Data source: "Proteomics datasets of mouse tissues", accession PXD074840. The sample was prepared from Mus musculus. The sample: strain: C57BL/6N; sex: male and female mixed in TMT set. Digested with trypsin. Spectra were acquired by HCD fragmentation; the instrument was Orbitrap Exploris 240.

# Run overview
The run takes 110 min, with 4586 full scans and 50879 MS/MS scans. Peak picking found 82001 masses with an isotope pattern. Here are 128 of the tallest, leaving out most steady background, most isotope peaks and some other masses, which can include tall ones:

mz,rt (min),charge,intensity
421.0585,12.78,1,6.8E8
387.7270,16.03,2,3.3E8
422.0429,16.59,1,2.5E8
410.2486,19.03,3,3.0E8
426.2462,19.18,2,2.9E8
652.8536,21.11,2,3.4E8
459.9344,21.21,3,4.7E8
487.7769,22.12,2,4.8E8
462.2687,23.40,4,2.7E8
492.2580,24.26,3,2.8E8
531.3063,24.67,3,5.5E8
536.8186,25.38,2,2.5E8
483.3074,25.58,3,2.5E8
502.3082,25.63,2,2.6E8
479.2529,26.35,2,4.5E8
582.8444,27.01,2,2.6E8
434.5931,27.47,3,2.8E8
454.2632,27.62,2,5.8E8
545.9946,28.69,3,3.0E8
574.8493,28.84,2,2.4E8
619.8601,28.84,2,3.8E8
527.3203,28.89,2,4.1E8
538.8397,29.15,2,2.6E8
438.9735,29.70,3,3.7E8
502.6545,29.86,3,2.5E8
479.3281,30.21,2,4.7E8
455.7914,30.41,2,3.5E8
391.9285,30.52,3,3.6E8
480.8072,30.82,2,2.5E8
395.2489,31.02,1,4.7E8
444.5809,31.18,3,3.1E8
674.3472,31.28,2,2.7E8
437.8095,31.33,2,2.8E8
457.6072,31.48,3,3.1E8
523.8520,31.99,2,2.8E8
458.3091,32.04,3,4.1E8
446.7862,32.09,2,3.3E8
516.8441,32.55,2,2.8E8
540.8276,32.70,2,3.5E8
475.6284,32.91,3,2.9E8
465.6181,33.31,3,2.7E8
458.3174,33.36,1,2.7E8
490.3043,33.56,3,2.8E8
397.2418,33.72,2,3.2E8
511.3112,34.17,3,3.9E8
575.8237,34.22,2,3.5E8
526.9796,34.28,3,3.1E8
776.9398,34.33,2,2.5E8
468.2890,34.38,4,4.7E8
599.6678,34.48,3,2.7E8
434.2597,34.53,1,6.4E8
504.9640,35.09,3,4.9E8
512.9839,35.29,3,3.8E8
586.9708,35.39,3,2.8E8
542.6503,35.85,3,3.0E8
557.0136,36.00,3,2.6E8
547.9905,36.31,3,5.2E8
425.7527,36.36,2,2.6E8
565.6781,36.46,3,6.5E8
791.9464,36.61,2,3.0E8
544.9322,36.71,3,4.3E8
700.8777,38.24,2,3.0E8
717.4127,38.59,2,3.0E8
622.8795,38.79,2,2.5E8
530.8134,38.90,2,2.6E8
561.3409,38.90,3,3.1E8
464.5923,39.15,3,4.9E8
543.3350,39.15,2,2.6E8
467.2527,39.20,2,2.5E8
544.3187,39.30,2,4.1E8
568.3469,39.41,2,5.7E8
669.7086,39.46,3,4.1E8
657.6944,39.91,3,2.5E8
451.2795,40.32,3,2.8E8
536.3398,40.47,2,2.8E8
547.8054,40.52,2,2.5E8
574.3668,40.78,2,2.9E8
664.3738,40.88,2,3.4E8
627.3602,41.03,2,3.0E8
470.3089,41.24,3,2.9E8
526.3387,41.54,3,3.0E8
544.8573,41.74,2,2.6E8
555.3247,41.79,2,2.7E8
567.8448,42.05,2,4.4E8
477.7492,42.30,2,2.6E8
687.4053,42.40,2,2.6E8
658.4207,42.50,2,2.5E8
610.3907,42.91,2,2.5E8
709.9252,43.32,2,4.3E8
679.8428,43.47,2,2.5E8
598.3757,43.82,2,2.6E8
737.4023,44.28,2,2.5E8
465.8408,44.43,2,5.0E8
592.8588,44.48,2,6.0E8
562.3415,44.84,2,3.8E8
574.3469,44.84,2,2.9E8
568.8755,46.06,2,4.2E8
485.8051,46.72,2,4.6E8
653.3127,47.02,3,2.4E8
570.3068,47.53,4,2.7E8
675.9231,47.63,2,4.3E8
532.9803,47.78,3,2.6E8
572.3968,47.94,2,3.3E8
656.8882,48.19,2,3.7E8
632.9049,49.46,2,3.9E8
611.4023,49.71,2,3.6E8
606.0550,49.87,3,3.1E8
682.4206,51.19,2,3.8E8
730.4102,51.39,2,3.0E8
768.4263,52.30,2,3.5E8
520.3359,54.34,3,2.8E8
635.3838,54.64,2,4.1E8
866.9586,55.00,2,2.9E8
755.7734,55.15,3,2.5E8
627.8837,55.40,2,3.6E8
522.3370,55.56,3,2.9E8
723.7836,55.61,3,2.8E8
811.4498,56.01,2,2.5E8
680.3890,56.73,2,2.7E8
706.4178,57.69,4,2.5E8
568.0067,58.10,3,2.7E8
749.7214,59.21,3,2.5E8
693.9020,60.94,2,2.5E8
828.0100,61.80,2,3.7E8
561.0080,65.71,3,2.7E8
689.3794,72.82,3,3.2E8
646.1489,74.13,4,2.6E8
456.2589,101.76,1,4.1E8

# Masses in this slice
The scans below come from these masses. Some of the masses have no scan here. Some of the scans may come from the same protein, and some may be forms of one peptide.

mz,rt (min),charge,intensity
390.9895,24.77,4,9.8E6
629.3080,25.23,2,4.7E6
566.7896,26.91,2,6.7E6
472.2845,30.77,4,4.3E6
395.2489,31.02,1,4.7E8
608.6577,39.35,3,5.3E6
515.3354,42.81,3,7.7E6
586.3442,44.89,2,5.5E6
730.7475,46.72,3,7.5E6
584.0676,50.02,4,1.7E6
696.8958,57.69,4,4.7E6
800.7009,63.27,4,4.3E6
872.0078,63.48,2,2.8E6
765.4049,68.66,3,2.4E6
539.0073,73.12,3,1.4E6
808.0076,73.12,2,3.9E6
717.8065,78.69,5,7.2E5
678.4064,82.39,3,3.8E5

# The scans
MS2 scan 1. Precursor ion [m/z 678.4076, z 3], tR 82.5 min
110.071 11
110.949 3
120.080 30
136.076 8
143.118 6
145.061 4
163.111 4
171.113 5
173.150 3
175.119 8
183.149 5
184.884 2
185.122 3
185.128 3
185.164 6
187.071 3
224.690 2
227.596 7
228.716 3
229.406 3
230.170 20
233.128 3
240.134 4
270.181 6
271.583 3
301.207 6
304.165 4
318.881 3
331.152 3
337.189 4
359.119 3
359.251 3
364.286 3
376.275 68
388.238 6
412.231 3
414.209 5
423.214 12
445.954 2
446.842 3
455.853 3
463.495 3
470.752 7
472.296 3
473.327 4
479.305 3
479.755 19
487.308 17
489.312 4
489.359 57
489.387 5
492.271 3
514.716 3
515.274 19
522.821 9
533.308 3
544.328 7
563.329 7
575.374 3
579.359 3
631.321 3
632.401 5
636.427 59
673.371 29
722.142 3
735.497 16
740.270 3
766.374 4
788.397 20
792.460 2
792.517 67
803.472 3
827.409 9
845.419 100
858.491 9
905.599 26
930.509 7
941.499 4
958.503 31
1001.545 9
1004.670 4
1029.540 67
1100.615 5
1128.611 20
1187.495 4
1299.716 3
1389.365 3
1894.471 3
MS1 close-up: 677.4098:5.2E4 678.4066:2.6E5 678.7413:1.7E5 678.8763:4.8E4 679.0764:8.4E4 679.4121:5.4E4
Proposed sequence: [TMT6plex]-ASVGEN[Deamidated]GLAVIGVFLK[TMT6plex]
Posterior probability: 99%
From: Carbonic anhydrase 5A, mitochondrial (Ca5a, P23589)
Explained peaks:
* 120.080 = immonium F
* 143.118 = internal GL-CO
* 171.113 = internal GL
* 185.128 = internal LA
* 187.071 = internal GE
* 230.170 = tag ion
* 270.181 = internal VIG
* 301.207 = b(1)
* 304.165 = internal GVF
* 359.119 = internal GEN[Deamidated]G
* 359.251 = y(1)-NH3
* 376.275 = y(1)
* 388.238 = b(2)
* 487.308 = b(3)
* 489.359 = y(2)
* 544.328 = b(4)
* 636.427 = y(3)
* 673.371 = b(5)
* 735.497 = y(4)
* 788.397 = b(6)
* 792.517 = y(5)
* 827.409 = b(7)-H2O
* 845.419 = b(7)
* 858.491 = y(15)-NH3^2
* 905.599 = y(6)
* 930.509 = a(8)
* 958.503 = b(8)
* 1001.545 = a(9)
* 1004.670 = y(7)
* 1029.540 = b(9)
* 1100.615 = a(10)
* 1128.611 = b(10)

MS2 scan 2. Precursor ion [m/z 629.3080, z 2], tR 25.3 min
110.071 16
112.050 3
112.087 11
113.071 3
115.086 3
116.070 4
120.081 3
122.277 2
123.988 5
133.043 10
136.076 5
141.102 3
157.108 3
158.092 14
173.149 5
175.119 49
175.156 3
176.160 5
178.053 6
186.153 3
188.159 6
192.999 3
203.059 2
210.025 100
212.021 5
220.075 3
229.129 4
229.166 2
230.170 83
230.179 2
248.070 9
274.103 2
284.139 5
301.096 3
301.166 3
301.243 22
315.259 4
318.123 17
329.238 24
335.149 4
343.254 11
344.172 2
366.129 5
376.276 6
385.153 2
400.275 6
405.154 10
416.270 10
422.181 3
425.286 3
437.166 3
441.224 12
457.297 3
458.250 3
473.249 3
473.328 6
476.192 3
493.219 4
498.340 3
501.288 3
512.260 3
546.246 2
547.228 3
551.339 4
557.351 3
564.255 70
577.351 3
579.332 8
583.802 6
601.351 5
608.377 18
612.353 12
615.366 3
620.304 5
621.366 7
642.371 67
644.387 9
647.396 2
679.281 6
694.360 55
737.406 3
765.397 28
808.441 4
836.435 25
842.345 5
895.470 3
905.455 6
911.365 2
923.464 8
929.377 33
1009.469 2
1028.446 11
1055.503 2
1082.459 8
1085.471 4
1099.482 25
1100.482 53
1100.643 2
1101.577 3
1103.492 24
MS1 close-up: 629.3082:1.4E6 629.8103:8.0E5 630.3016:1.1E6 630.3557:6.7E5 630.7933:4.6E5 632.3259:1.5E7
Proposed sequence: [TMT6plex]-VSYDAASC[Carbamidomethyl]R
Posterior probability: 99%
From: Carbonic anhydrase 5A, mitochondrial (Ca5a, P23589)
Explained peaks:
* 112.087 = immonium R-NH3
* 133.043 = immonium C(cam)
* 136.076 = immonium Y
* 157.108 = y(1)-H2O
* 158.092 = y(1)-NH3
* 175.119 = y(1)
* 230.170 = tag ion
* 301.243 = a(1)
* 318.123 = y(2)-NH3
* 329.238 = b(1)
* 335.149 = y(2)
* 366.129 = internal SYD
* 405.154 = y(3)-NH3
* 416.270 = b(2)
* 422.181 = y(3)
* 437.166 = internal SYDA
* 476.192 = y(4)-NH3
* 493.219 = y(4)
* 546.246 = y(5)-H2O
* 547.228 = y(5)-NH3
* 551.339 = a(3)
* 564.255 = y(5)
* 579.332 = b(3)
* 620.304 = precursor-H2O^2
* 679.281 = y(6)
* 694.360 = b(4)
* 737.406 = a(5)
* 765.397 = b(5)
* 808.441 = a(6)
* 836.435 = b(6)
* 842.345 = y(7)
* 895.470 = a(7)
* 905.455 = b(7)-H2O
* 911.365 = y(8)-H2O
* 923.464 = b(7)
* 929.377 = y(8)

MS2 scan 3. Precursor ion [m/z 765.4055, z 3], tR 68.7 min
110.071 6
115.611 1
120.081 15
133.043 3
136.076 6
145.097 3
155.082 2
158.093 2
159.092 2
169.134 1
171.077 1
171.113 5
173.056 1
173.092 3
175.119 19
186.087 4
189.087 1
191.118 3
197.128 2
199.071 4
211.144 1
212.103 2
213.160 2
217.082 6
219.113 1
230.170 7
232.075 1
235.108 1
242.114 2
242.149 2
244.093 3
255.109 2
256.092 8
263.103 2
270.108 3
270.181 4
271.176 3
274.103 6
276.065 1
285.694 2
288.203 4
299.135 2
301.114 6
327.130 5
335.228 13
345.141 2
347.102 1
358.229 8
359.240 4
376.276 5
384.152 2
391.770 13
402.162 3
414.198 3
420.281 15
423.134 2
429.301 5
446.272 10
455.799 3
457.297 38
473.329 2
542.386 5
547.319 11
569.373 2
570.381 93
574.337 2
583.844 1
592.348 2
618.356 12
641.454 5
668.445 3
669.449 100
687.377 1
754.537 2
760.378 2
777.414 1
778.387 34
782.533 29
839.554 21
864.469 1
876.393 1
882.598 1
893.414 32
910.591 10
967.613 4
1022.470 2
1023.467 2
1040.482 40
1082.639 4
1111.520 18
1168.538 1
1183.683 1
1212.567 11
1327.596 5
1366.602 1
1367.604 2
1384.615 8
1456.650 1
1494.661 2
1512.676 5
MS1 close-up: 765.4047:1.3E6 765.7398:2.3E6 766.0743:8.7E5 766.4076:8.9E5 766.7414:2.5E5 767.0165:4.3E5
Proposed sequence: [TMT6plex]-GAVIVLGAGDTAFDC[Carbamidomethyl]ATSALR
Posterior probability: 99%
From: Dihydropyrimidine dehydrogenase [NADP(+)] (Dpyd, Q8CHR6)
Explained peaks:
* 120.081 = immonium F
* 133.043 = immonium C(cam)
* 145.097 = internal TA-CO
* 155.082 = internal TA-H2O
* 158.093 = y(1)-NH3
* 171.077 = internal TS-H2O
* 171.113 = internal AV
* 173.056 = internal GD
* 173.092 = internal TA
* 175.119 = y(1)
* 186.087 = internal GAG
* 189.087 = internal TS
* 191.118 = internal AF-CO
* 199.071 = internal DT-H2O
* 213.160 = internal VI
* 217.082 = internal DT
* 219.113 = internal AF
* 230.170 = tag ion
* 232.075 = internal C[Carbamidomethyl]A
* 235.108 = internal FD-CO
* 242.149 = internal LGA
* 244.093 = internal AGD
* 256.092 = internal GDT-H2O
* 263.103 = internal FD
* 270.181 = internal VLG
* 271.176 = y(2)-NH3
* 274.103 = internal GDT
* 276.065 = internal DC[Carbamidomethyl]
* 288.203 = y(2)
* 301.114 = internal GAGD
* 345.141 = internal AGDT
* 347.102 = internal DC[Carbamidomethyl]A
* 358.229 = b(2)
* 359.240 = y(3)
* 423.134 = internal FDC[Carbamidomethyl]
* 429.301 = a(3)
* 446.272 = y(4)
* 457.297 = b(3)
* 542.386 = a(4)
* 547.319 = y(5)
* 570.381 = b(4)
* 618.356 = y(6)
* 641.454 = a(5)
* 669.449 = b(5)
* 754.537 = a(6)
* 760.378 = y(7)-H2O
* 778.387 = y(7)
* 782.533 = b(6)
* 839.554 = b(7)
* 876.393 = y(8)-NH3
* 882.598 = a(8)
* 893.414 = y(8)
* 910.591 = b(8)
* 967.613 = b(9)
* 1022.470 = y(9)-H2O
* 1023.467 = y(9)-H2O 13C
* 1040.482 = y(9)
* 1082.639 = b(10)
* 1111.520 = y(10)
* 1183.683 = b(11)
* 1212.567 = y(11)
* 1327.596 = y(12)
* 1366.602 = y(13)-H2O
* 1367.604 = y(13)-H2O 13C
* 1384.615 = y(13)
* 1494.661 = y(15)-H2O
* 1512.676 = y(15)

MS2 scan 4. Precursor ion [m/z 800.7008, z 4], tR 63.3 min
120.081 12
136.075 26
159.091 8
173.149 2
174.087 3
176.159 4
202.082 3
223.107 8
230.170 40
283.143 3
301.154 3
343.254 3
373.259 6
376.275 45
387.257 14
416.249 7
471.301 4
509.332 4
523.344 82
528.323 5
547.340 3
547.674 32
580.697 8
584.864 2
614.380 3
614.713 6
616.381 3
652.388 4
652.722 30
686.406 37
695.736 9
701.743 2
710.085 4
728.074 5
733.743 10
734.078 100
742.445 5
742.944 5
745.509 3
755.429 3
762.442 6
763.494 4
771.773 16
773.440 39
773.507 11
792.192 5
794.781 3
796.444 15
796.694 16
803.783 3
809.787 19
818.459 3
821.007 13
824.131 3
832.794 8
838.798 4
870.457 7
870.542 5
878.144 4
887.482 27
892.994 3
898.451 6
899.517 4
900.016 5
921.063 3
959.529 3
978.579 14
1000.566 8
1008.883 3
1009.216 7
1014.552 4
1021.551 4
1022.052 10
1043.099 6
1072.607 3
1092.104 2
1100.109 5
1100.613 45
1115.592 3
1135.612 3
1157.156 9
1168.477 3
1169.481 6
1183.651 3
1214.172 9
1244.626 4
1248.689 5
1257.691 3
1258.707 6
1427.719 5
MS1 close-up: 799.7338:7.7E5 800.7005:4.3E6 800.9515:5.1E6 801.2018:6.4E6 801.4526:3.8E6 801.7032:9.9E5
Proposed sequence: [TMT6plex]-WK[TMT6plex]PANLK[TMT6plex]DVTDEDLNSYFK[TMT6plex]
Posterior probability: 99%
From: 3-hydroxyisobutyryl-CoA hydrolase, mitochondrial (Hibch, Q8QZS1)
Explained peaks:
* 120.081 = immonium F
* 136.075 = immonium Y
* 159.091 = immonium W
* 174.087 = internal NS-CO
* 202.082 = internal NS
* 230.170 = tag ion
* 376.275 = y(1)
* 387.257 = b(2)^2
* 416.249 = b(1)
* 471.301 = b(4)^2
* 509.332 = b(7)^3
* 523.344 = y(2)
* 528.323 = b(5)^2
* 547.674 = b(8)^3
* 580.697 = b(9)^3
* 584.864 = b(6)^2
* 614.380 = b(10)^3
* 614.713 = b(10)^3 13C
* 652.722 = b(11)^3
* 686.406 = y(3)
* 695.736 = b(12)^3
* 734.078 = b(13)^3
* 745.509 = a(2)
* 755.429 = y(4)-H2O
* 763.494 = b(7)^2
* 771.773 = b(14)^3
* 773.440 = y(4)
* 773.507 = b(2)
* 796.444 = precursor-NH3^4
* 796.694 = precursor-NH3^4 13C
* 809.787 = b(15)^3
* 821.007 = b(8)^2
* 838.798 = b(16)^3
* 870.457 = y(5)-NH3
* 870.542 = b(9)^2
* 887.482 = y(5)
* 921.063 = b(10)^2
* 978.579 = b(11)^2
* 1000.566 = y(6)
* 1043.099 = b(12)^2
* 1092.104 = b(13)-NH3^2
* 1100.613 = b(13)^2
* 1115.592 = y(7)
* 1157.156 = b(14)^2
* 1214.172 = b(15)^2
* 1244.626 = y(8)
* 1248.689 = b(16)-H2O^2
* 1257.691 = b(16)^2

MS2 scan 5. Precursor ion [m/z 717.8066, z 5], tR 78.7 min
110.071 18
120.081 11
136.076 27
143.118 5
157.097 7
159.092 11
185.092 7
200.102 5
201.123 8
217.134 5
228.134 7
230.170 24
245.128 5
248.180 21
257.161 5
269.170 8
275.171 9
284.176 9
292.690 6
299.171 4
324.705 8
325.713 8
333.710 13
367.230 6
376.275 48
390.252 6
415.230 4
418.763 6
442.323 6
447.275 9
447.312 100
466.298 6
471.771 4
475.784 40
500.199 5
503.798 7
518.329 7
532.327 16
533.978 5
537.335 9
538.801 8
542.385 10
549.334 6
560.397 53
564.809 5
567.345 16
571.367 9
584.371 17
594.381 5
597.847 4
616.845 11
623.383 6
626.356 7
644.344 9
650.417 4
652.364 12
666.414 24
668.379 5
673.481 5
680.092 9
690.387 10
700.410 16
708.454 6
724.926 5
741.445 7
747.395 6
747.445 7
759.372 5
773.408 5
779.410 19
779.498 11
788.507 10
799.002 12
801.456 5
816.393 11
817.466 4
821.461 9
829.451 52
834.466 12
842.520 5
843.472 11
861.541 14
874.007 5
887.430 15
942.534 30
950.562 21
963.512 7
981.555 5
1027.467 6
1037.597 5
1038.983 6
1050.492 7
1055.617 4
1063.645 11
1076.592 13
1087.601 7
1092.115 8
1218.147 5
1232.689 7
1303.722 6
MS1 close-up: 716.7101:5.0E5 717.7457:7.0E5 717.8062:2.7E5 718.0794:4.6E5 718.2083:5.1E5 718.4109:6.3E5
Proposed sequence: [TMT6plex]-VLEEELLALK[TMT6plex]SPSAEDVAGVLESYHAK[TMT6plex]
Posterior probability: 99%
From: 3-hydroxyisobutyryl-CoA hydrolase, mitochondrial (Hibch, Q8QZS1)
Explained peaks:
* 110.071 = immonium H
* 136.076 = immonium Y
* 157.097 = internal GV
* 185.092 = internal SP
* 228.134 = internal VAG
* 230.170 = tag ion
* 284.176 = y(3)-NH3^2
* 292.690 = y(3)^2
* 376.275 = y(1)
* 442.323 = b(2)
* 447.312 = y(2)
* 500.199 = internal PSAED
* 538.801 = y(7)^2
* 542.385 = internal ALK[TMT6plex]
* 567.345 = y(3)-NH3
* 571.367 = b(3)
* 584.371 = y(3)
* 616.845 = y(9)^2
* 652.364 = y(10)^2
* 700.410 = b(4)
* 799.002 = b(10)^2
* 801.456 = a(5)
* 829.451 = b(5)
* 834.466 = y(5)
* 842.520 = b(11)^2
* 942.534 = b(6)
* 963.512 = y(6)
* 1055.617 = b(7)
* 1076.592 = y(7)
* 1092.115 = b(16)^2
* 1232.689 = y(9)
* 1303.722 = y(10)

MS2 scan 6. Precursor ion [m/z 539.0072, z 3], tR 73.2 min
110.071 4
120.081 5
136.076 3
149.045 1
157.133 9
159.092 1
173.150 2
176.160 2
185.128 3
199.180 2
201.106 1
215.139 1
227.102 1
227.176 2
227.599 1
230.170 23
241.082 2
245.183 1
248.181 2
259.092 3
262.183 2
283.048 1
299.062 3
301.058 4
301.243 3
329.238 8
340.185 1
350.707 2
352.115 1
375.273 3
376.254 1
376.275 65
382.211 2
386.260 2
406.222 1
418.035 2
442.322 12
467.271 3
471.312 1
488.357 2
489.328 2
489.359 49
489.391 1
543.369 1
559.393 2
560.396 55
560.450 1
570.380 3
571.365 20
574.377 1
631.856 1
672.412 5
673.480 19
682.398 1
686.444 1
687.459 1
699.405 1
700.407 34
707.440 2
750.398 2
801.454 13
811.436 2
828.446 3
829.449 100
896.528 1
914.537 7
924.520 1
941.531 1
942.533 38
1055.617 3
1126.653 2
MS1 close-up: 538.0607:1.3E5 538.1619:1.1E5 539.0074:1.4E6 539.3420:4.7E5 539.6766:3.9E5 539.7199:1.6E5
Relative to scan 5, this peptide measures about 1970.00 Da lighter. The peaks in common include scan 5's b(2), b(3), b(4), b(5), b(6), b(7) and y(1).
Proposed sequence: [TMT6plex]-VLEEELLALK[TMT6plex]
Posterior probability: 99%
From: 3-hydroxyisobutyryl-CoA hydrolase, mitochondrial (Hibch, Q8QZS1)
Explained peaks:
* 157.133 = internal LA-CO
* 185.128 = internal LA
* 199.180 = internal LL-CO
* 227.176 = internal LL
* 230.170 = tag ion
* 241.082 = internal EE-H2O
* 245.183 = y(2)^2
* 259.092 = internal EE
* 301.243 = a(1)
* 329.238 = b(1)
* 376.275 = y(1)
* 442.322 = b(2)
* 489.359 = y(2)
* 543.369 = a(3)
* 560.396 = y(3)
* 571.365 = b(3)
* 672.412 = a(4)
* 673.480 = y(4)
* 682.398 = b(4)-H2O
* 700.407 = b(4)
* 801.454 = a(5)
* 811.436 = b(5)-H2O
* 829.449 = b(5)
* 914.537 = a(6)
* 924.520 = b(6)-H2O
* 942.533 = b(6)
* 1055.617 = b(7)
* 1126.653 = b(8)

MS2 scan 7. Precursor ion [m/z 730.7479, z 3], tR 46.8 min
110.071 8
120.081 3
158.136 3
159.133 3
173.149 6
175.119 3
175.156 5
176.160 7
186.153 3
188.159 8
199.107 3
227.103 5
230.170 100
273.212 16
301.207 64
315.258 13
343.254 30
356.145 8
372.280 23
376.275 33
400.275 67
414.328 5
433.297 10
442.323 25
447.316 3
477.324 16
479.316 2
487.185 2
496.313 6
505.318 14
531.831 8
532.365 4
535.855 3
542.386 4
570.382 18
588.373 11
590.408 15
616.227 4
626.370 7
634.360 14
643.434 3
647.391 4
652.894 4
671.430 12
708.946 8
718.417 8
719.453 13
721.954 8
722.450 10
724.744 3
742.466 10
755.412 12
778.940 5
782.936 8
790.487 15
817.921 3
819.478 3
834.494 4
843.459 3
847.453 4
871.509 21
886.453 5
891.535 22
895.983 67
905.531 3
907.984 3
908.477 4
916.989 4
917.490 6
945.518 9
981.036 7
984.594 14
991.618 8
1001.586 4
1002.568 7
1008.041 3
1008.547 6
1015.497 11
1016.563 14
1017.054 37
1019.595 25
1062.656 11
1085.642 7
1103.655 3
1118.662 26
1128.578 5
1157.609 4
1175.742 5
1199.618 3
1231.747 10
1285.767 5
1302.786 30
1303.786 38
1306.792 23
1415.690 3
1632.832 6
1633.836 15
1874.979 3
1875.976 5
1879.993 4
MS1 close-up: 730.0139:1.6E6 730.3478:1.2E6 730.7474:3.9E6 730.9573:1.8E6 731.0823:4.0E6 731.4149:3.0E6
Proposed sequence: [TMT6plex]-AVPEEMELAK[TMT6plex]EEK[TMT6plex]
Posterior probability: 99%
From: Dihydropyrimidine dehydrogenase [NADP(+)] (Dpyd, Q8CHR6)
Explained peaks:
* 230.170 = tag ion
* 273.212 = a(1)
* 301.207 = b(1)
* 356.145 = internal PEE
* 372.280 = a(2)
* 376.275 = y(1)
* 400.275 = b(2)
* 479.316 = b(3)-H2O
* 487.185 = internal PEEM
* 496.313 = y(4)^2
* 505.318 = y(2)
* 531.831 = y(5)^2
* 542.386 = internal LAK[TMT6plex]
* 588.373 = y(6)^2
* 616.227 = internal PEEME
* 626.370 = b(4)
* 634.360 = y(3)
* 652.894 = y(7)^2
* 671.430 = internal ELAK[TMT6plex]
* 718.417 = y(8)^2
* 724.744 = precursor-H2O^3
* 755.412 = b(5)
* 778.940 = b(10)^2
* 782.936 = y(9)^2
* 843.459 = b(11)^2
* 847.453 = y(10)^2
* 886.453 = b(6)
* 895.983 = y(11)^2
* 907.984 = b(12)^2
* 945.518 = y(12)^2
* 991.618 = y(4)
* 1015.497 = b(7)
* 1062.656 = y(5)
* 1128.578 = b(8)
* 1175.742 = y(6)
* 1199.618 = b(9)

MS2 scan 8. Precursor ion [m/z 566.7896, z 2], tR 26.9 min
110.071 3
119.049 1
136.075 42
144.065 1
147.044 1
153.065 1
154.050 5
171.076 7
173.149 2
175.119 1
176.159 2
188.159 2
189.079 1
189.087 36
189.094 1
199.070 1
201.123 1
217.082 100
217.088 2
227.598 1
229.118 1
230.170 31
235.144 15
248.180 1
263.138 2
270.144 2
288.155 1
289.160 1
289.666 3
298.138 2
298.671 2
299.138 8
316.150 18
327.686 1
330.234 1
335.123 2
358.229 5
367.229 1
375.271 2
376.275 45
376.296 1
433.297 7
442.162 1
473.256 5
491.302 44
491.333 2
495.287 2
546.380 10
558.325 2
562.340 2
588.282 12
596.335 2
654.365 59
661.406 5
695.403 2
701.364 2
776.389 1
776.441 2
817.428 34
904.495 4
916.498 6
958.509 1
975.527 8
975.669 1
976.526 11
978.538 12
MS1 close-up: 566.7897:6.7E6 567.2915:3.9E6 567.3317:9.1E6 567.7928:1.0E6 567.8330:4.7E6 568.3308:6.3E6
Proposed sequence: no confident match

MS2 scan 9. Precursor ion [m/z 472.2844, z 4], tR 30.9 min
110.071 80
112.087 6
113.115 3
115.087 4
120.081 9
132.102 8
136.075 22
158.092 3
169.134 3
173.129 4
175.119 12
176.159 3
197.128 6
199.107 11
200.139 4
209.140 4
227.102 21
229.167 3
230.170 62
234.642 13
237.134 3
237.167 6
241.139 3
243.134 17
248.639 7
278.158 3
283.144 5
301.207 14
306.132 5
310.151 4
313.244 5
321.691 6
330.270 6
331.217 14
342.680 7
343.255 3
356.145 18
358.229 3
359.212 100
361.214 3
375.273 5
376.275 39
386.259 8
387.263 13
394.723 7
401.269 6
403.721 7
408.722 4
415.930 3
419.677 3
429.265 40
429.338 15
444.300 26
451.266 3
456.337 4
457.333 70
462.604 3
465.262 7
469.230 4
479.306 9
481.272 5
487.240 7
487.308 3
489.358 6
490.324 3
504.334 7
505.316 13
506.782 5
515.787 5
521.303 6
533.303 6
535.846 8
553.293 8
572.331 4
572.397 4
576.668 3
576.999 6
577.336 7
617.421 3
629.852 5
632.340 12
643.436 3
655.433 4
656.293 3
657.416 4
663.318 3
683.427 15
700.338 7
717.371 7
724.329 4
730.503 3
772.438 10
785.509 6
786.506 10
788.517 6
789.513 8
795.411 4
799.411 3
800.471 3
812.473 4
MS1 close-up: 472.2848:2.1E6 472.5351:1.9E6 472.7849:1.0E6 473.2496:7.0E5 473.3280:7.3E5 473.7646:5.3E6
Proposed sequence: [TMT6plex]-RGC[Carbamidomethyl]GGVITLNRPK[TMT6plex]
Posterior probability: 90%
From: 3-hydroxyisobutyryl-CoA hydrolase, mitochondrial (Hibch, Q8QZS1)
Explained peaks:
* 112.087 = immonium R-NH3
* 230.170 = tag ion
* 237.167 = y(2)^2
* 376.275 = y(1)
* 408.722 = b(6)^2
* 465.262 = b(7)^2
* 479.306 = y(6)^2
* 506.782 = b(8)-H2O^2
* 515.787 = b(8)^2
* 535.846 = y(7)^2
* 572.331 = b(9)^2
* 700.338 = b(5)-NH3
* 717.371 = b(5)
* 799.411 = b(6)-NH3

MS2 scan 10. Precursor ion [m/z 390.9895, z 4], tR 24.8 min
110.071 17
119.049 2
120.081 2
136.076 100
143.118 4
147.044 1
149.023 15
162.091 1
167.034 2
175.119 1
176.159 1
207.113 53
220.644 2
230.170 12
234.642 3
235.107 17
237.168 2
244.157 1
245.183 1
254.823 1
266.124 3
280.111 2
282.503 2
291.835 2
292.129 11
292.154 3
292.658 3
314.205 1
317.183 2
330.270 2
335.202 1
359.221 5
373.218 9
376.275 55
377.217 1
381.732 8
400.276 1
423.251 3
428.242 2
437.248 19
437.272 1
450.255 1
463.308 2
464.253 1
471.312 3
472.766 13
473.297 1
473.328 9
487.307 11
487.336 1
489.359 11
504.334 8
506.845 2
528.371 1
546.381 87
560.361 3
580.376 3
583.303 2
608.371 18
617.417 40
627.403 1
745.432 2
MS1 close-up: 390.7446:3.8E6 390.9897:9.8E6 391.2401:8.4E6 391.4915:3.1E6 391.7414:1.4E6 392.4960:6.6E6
Proposed sequence: [TMT6plex]-LGAHHQALQK[TMT6plex]
Posterior probability: 99%
From: Carbonic anhydrase 5A, mitochondrial (Ca5a, P23589)
Explained peaks:
* 110.071 = immonium H
* 230.170 = tag ion
* 244.157 = y(2)-NH3^2
* 266.124 = internal GAH
* 291.835 = b(6)^3
* 373.218 = b(5)^2
* 376.275 = y(1)
* 400.276 = b(2)
* 428.242 = b(6)-H2O^2
* 437.248 = b(6)^2
* 464.253 = b(7)-NH3^2
* 471.312 = b(3)
* 472.766 = b(7)^2
* 487.307 = y(2)-NH3
* 504.334 = y(2)
* 580.376 = a(4)
* 608.371 = b(4)
* 617.417 = y(3)
* 745.432 = b(5)

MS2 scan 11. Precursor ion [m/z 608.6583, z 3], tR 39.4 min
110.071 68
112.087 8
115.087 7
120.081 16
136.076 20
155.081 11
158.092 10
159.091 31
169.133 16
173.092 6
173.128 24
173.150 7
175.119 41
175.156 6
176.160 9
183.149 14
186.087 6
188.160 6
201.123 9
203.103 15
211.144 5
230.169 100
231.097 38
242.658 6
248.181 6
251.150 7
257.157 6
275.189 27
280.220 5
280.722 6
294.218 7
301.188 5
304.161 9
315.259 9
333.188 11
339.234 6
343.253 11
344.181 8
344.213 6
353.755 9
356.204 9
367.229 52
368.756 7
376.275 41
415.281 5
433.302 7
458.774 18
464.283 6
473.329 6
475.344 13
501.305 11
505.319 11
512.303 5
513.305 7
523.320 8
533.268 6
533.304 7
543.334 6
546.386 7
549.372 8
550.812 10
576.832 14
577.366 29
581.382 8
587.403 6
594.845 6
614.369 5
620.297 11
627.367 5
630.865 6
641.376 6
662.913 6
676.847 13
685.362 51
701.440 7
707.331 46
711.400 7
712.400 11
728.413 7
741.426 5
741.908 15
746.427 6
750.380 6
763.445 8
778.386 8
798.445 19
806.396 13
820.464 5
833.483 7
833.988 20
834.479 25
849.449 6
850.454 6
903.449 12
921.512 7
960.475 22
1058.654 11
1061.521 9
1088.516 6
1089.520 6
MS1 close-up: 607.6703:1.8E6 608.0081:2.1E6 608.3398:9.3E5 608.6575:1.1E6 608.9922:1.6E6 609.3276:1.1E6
Proposed sequence: [TMT6plex]-HPLWTGPVSSAEGTR
Posterior probability: 99%
From: Carbonic anhydrase 5A, mitochondrial (Ca5a, P23589)
Explained peaks:
* 110.071 = immonium H
* 112.087 = immonium R-NH3
* 158.092 = y(1)-NH3
* 159.091 = immonium W
* 175.119 = y(1)
* 230.169 = tag ion
* 333.188 = y(3)
* 339.234 = a(1)
* 367.229 = b(1)
* 464.283 = b(2)
* 533.268 = y(5)
* 549.372 = a(3)
* 577.366 = b(3)
* 620.297 = y(6)
* 707.331 = y(7)
* 763.445 = b(4)
* 806.396 = y(8)
* 903.449 = y(9)
* 921.512 = b(6)
* 960.475 = y(10)
* 1061.521 = y(11)

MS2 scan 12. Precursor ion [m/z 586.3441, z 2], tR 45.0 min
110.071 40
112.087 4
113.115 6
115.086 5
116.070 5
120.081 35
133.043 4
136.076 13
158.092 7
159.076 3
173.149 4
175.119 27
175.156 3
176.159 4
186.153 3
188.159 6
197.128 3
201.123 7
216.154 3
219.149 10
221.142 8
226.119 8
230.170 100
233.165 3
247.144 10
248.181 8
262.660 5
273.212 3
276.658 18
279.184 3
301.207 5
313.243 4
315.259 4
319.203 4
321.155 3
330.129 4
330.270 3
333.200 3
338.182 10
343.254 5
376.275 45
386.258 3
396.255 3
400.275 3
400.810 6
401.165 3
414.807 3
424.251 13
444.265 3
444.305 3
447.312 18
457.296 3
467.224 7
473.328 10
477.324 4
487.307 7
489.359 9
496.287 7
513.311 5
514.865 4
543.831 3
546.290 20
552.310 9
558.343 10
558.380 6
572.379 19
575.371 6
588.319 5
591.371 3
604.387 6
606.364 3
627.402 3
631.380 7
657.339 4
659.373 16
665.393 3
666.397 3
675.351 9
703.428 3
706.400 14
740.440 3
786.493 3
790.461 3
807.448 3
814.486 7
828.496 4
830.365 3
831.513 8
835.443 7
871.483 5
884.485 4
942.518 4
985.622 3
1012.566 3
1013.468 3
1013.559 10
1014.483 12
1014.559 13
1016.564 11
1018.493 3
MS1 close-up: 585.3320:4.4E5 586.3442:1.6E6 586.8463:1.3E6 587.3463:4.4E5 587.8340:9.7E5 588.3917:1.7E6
Proposed sequence: [TMT6plex]-AMNIPQIR
Posterior probability: 90%
From: Dihydropyrimidine dehydrogenase [NADP(+)] (Dpyd, Q8CHR6)
Explained peaks:
* 112.087 = immonium R-NH3
* 158.092 = y(1)-NH3
* 175.119 = y(1)
* 230.170 = tag ion
* 273.212 = a(1)
* 301.207 = b(1)
* 496.287 = y(4)-NH3
* 513.311 = y(4)
* 546.290 = b(3)
* 631.380 = a(4)
* 659.373 = b(4)
* 740.440 = y(6)
* 871.483 = y(7)
* 884.485 = b(6)

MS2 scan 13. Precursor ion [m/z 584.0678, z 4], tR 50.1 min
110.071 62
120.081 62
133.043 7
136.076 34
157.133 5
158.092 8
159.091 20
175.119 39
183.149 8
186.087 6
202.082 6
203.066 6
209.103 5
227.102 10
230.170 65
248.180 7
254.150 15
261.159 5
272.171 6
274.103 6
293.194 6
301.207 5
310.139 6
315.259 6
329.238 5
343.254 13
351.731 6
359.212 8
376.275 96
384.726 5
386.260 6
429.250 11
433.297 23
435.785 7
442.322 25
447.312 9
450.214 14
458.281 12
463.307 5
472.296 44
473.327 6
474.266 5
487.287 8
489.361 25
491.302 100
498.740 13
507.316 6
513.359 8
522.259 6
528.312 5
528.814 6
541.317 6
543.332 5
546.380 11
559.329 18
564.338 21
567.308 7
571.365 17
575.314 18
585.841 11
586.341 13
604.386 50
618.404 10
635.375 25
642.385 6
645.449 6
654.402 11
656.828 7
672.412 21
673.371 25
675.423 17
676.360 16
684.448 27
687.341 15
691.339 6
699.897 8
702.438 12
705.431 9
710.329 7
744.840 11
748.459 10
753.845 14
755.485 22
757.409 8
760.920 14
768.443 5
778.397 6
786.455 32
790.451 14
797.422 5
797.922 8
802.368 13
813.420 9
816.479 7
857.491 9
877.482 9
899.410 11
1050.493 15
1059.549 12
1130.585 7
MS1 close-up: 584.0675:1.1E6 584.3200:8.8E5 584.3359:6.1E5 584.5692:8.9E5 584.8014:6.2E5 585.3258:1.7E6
Proposed sequence: [TMT6plex]-LESNFDDIK[TMT6plex]HTTLGER
Posterior probability: 99%
From: Dihydropyrimidine dehydrogenase [NADP(+)] (Dpyd, Q8CHR6)
Explained peaks:
* 110.071 = immonium H
* 120.081 = immonium F
* 158.092 = y(1)-NH3
* 175.119 = y(1)
* 230.170 = tag ion
* 315.259 = a(1)
* 343.254 = b(1)
* 472.296 = b(2)
* 474.266 = y(4)
* 541.317 = b(3)-H2O
* 559.329 = b(3)
* 575.314 = y(5)
* 585.841 = y(8)^2
* 586.341 = y(8)^2 13C
* 642.385 = y(9)^2
* 673.371 = b(4)
* 676.360 = y(6)
* 699.897 = y(10)^2
* 757.409 = y(11)^2
* 760.920 = b(9)^2
* 813.420 = y(7)
* 1050.493 = b(7)

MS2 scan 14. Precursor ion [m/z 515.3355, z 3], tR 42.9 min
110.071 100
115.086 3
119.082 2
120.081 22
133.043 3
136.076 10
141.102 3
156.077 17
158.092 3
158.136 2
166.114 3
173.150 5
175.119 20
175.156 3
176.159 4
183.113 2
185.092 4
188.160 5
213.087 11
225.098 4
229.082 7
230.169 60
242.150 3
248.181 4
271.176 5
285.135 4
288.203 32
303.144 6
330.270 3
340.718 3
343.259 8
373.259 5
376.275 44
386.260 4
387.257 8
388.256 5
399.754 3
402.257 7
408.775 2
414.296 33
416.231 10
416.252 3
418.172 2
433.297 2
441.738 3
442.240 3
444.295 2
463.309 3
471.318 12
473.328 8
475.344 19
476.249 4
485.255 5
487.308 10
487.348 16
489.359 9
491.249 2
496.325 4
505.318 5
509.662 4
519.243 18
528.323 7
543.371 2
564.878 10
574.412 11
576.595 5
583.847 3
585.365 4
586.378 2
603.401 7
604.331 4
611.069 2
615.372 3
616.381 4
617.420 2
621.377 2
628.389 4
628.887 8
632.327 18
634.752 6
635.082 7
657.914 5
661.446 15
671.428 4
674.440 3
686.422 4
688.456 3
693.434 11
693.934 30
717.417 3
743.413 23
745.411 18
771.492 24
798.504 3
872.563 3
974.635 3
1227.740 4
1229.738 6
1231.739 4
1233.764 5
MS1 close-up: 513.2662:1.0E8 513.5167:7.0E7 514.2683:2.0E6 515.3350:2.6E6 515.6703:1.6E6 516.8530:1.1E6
Compared with scan 4, the neutral mass is about 1655.79 Da lighter. The peaks in common include scan 4's b(1), b(2)^2, b(5)^2 and y(1).
Proposed sequence: [TMT6plex]-WK[TMT6plex]PANLK[TMT6plex]
Posterior probability: 90%
From: 3-hydroxyisobutyryl-CoA hydrolase, mitochondrial (Hibch, Q8QZS1)
Explained peaks:
* 230.169 = tag ion
* 376.275 = y(1)
* 387.257 = b(2)^2
* 388.256 = a(1)
* 416.252 = b(1)
* 489.359 = y(2)
* 509.662 = precursor-NH3^3
* 528.323 = b(5)^2
* 564.878 = y(6)^2
* 586.378 = y(3)-NH3
* 603.401 = y(3)
* 674.440 = y(4)
* 771.492 = y(5)

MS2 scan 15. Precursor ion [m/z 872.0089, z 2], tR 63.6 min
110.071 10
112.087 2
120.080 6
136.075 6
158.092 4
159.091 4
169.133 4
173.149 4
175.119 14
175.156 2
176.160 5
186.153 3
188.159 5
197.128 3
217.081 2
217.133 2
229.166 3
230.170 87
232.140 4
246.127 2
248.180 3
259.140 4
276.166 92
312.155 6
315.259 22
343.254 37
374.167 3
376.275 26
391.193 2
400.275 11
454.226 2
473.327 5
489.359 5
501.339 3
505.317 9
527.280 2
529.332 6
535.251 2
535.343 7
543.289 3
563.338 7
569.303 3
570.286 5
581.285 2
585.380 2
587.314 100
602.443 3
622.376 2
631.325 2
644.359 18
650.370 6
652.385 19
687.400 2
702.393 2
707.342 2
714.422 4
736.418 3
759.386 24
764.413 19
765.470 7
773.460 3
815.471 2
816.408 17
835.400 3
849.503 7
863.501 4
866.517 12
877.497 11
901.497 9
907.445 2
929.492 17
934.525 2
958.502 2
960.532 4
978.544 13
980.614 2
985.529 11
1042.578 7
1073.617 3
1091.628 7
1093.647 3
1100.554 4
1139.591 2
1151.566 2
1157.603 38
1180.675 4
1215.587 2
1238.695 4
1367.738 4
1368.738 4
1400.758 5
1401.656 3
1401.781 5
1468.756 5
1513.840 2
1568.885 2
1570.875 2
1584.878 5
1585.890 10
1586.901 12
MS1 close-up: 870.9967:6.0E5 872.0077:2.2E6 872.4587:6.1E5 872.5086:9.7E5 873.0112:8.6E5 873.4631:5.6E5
Proposed sequence: [TMT6plex]-LGYSNITIFEK[TMT6plex]
Posterior probability: 99%
From: Dihydropyrimidine dehydrogenase [NADP(+)] (Dpyd, Q8CHR6)
Explained peaks:
* 120.080 = immonium F
* 136.075 = immonium Y
* 230.170 = tag ion
* 315.259 = a(1)
* 343.254 = b(1)
* 376.275 = y(1)
* 400.275 = b(2)
* 505.317 = y(2)
* 535.343 = a(3)
* 563.338 = b(3)
* 622.376 = a(4)
* 650.370 = b(4)
* 652.385 = y(3)
* 736.418 = a(5)
* 764.413 = b(5)
* 765.470 = y(4)
* 849.503 = a(6)
* 863.501 = precursor-NH3^2
* 866.517 = y(5)
* 877.497 = b(6)
* 960.532 = b(7)-H2O
* 978.544 = b(7)
* 1073.617 = b(8)-H2O
* 1091.628 = b(8)
* 1093.647 = y(7)
* 1180.675 = y(8)
* 1238.695 = b(9)
* 1367.738 = b(10)
* 1368.738 = b(10) 13C
* 1400.758 = y(10)
Further peaks fit a co-eluting peptide: [TMT6plex]-LWDDGIIDPVDTR, charge 2, m/z 872.46; its peaks: y(1) 175.119, y(2) 276.166, y(3) 391.193, b(2) 529.332, y(5) 587.314, b(3) 644.359, b(4) 759.386, b(5) 816.408, b(6) 929.492, y(9) 985.529, b(7) 1042.578, y(10) 1100.554, b(8) 1157.603, y(11) 1215.587, y(12) 1401.656, b(11) 1468.756

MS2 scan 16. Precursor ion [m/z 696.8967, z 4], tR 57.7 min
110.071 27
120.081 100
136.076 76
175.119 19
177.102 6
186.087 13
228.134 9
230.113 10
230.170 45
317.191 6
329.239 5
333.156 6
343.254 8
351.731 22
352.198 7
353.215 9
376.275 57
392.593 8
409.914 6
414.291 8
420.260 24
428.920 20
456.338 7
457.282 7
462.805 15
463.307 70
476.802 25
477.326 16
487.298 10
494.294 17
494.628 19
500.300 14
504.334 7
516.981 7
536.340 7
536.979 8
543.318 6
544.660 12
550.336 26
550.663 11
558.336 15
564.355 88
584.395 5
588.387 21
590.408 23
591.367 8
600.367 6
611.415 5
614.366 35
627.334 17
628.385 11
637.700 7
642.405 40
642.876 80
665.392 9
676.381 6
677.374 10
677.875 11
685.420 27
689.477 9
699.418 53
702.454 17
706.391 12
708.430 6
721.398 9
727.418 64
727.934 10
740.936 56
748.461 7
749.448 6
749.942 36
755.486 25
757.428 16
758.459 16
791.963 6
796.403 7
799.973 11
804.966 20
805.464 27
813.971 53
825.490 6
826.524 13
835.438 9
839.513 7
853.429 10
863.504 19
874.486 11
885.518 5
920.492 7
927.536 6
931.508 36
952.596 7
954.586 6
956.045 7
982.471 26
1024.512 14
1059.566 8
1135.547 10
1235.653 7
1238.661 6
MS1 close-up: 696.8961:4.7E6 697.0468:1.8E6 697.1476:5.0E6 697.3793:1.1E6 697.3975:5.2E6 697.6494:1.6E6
Proposed sequence: [TMT6plex]-K[TMT6plex]DHIFQGLTQVQGFYTSK[TMT6plex]
Posterior probability: 99%
From: Dihydropyrimidine dehydrogenase [NADP(+)] (Dpyd, Q8CHR6)
Explained peaks:
* 110.071 = immonium H
* 120.081 = immonium F
* 136.076 = immonium Y
* 186.087 = internal QG
* 228.134 = internal QV
* 230.113 = internal TQ
* 230.170 = tag ion
* 333.156 = internal FQG
* 351.731 = b(2)^2
* 376.275 = y(1)
* 409.914 = b(6)^3
* 420.260 = b(3)^2
* 428.920 = b(7)^3
* 463.307 = y(2)
* 476.802 = b(4)^2
* 500.300 = b(9)^3
* 550.336 = b(5)^2
* 564.355 = y(3)
* 614.366 = b(6)^2
* 637.700 = b(13)^3
* 642.876 = b(7)^2
* 699.418 = b(8)^2
* 702.454 = b(2)
* 727.418 = y(4)
* 740.936 = b(9)-H2O^2
* 749.942 = b(9)^2
* 804.966 = b(10)-H2O^2
* 805.464 = b(10)-NH3^2
* 813.971 = b(10)^2
* 839.513 = b(3)
* 863.504 = b(11)^2
* 874.486 = y(5)
* 927.536 = b(12)^2
* 931.508 = y(6)
* 952.596 = b(4)
* 956.045 = b(13)^2
* 1059.566 = y(7)

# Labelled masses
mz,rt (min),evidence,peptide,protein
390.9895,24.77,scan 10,[TMT6plex]-LGAHHQALQK[TMT6plex],Ca5a
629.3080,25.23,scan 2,[TMT6plex]-VSYDAASC[Carbamidomethyl]R,Ca5a
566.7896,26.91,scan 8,unknown,-
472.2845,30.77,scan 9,[TMT6plex]-RGC[Carbamidomethyl]GGVITLNRPK[TMT6plex],Hibch
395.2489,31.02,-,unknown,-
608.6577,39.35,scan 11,[TMT6plex]-HPLWTGPVSSAEGTR,Ca5a
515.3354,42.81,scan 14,[TMT6plex]-WK[TMT6plex]PANLK[TMT6plex],Hibch
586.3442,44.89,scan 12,[TMT6plex]-AMNIPQIR,Dpyd
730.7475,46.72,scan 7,[TMT6plex]-AVPEEMELAK[TMT6plex]EEK[TMT6plex],Dpyd
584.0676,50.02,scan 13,[TMT6plex]-LESNFDDIK[TMT6plex]HTTLGER,Dpyd
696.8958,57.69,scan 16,[TMT6plex]-K[TMT6plex]DHIFQGLTQVQGFYTSK[TMT6plex],Dpyd
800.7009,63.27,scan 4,[TMT6plex]-WK[TMT6plex]PANLK[TMT6plex]DVTDEDLNSYFK[TMT6plex],Hibch
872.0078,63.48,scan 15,[TMT6plex]-LGYSNITIFEK[TMT6plex],Dpyd
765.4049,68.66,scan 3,[TMT6plex]-GAVIVLGAGDTAFDC[Carbamidomethyl]ATSALR,Dpyd
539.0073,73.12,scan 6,[TMT6plex]-VLEEELLALK[TMT6plex],Hibch
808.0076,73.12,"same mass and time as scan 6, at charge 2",[TMT6plex]-VLEEELLALK[TMT6plex],Hibch
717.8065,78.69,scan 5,[TMT6plex]-VLEEELLALK[TMT6plex]SPSAEDVAGVLESYHAK[TMT6plex],Hibch
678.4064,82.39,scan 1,[TMT6plex]-ASVGEN[Deamidated]GLAVIGVFLK[TMT6plex],Ca5a

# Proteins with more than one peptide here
- Scans 1, 2, 10 and 11: 4 peptides of Carbonic anhydrase 5A, mitochondrial (Ca5a, P23589). These scans cover residues 43-57, 79-87 and 164-189 of its 299 residues.
- Scans 3, 7, 12, 13, 15 and 16: 6 peptides of Dihydropyrimidine dehydrogenase [NADP(+)] (Dpyd, Q8CHR6). These scans cover residues 55-70, 165-172, 209-219, 290-307, 333-353 and 372-384 of its 1025 residues.
- Scans 4, 5, 6, 9 and 14: 5 peptides of 3-hydroxyisobutyryl-CoA hydrolase, mitochondrial (Hibch, Q8QZS1). These scans cover residues 42-54, 223-249 and 358-376 of its 385 residues.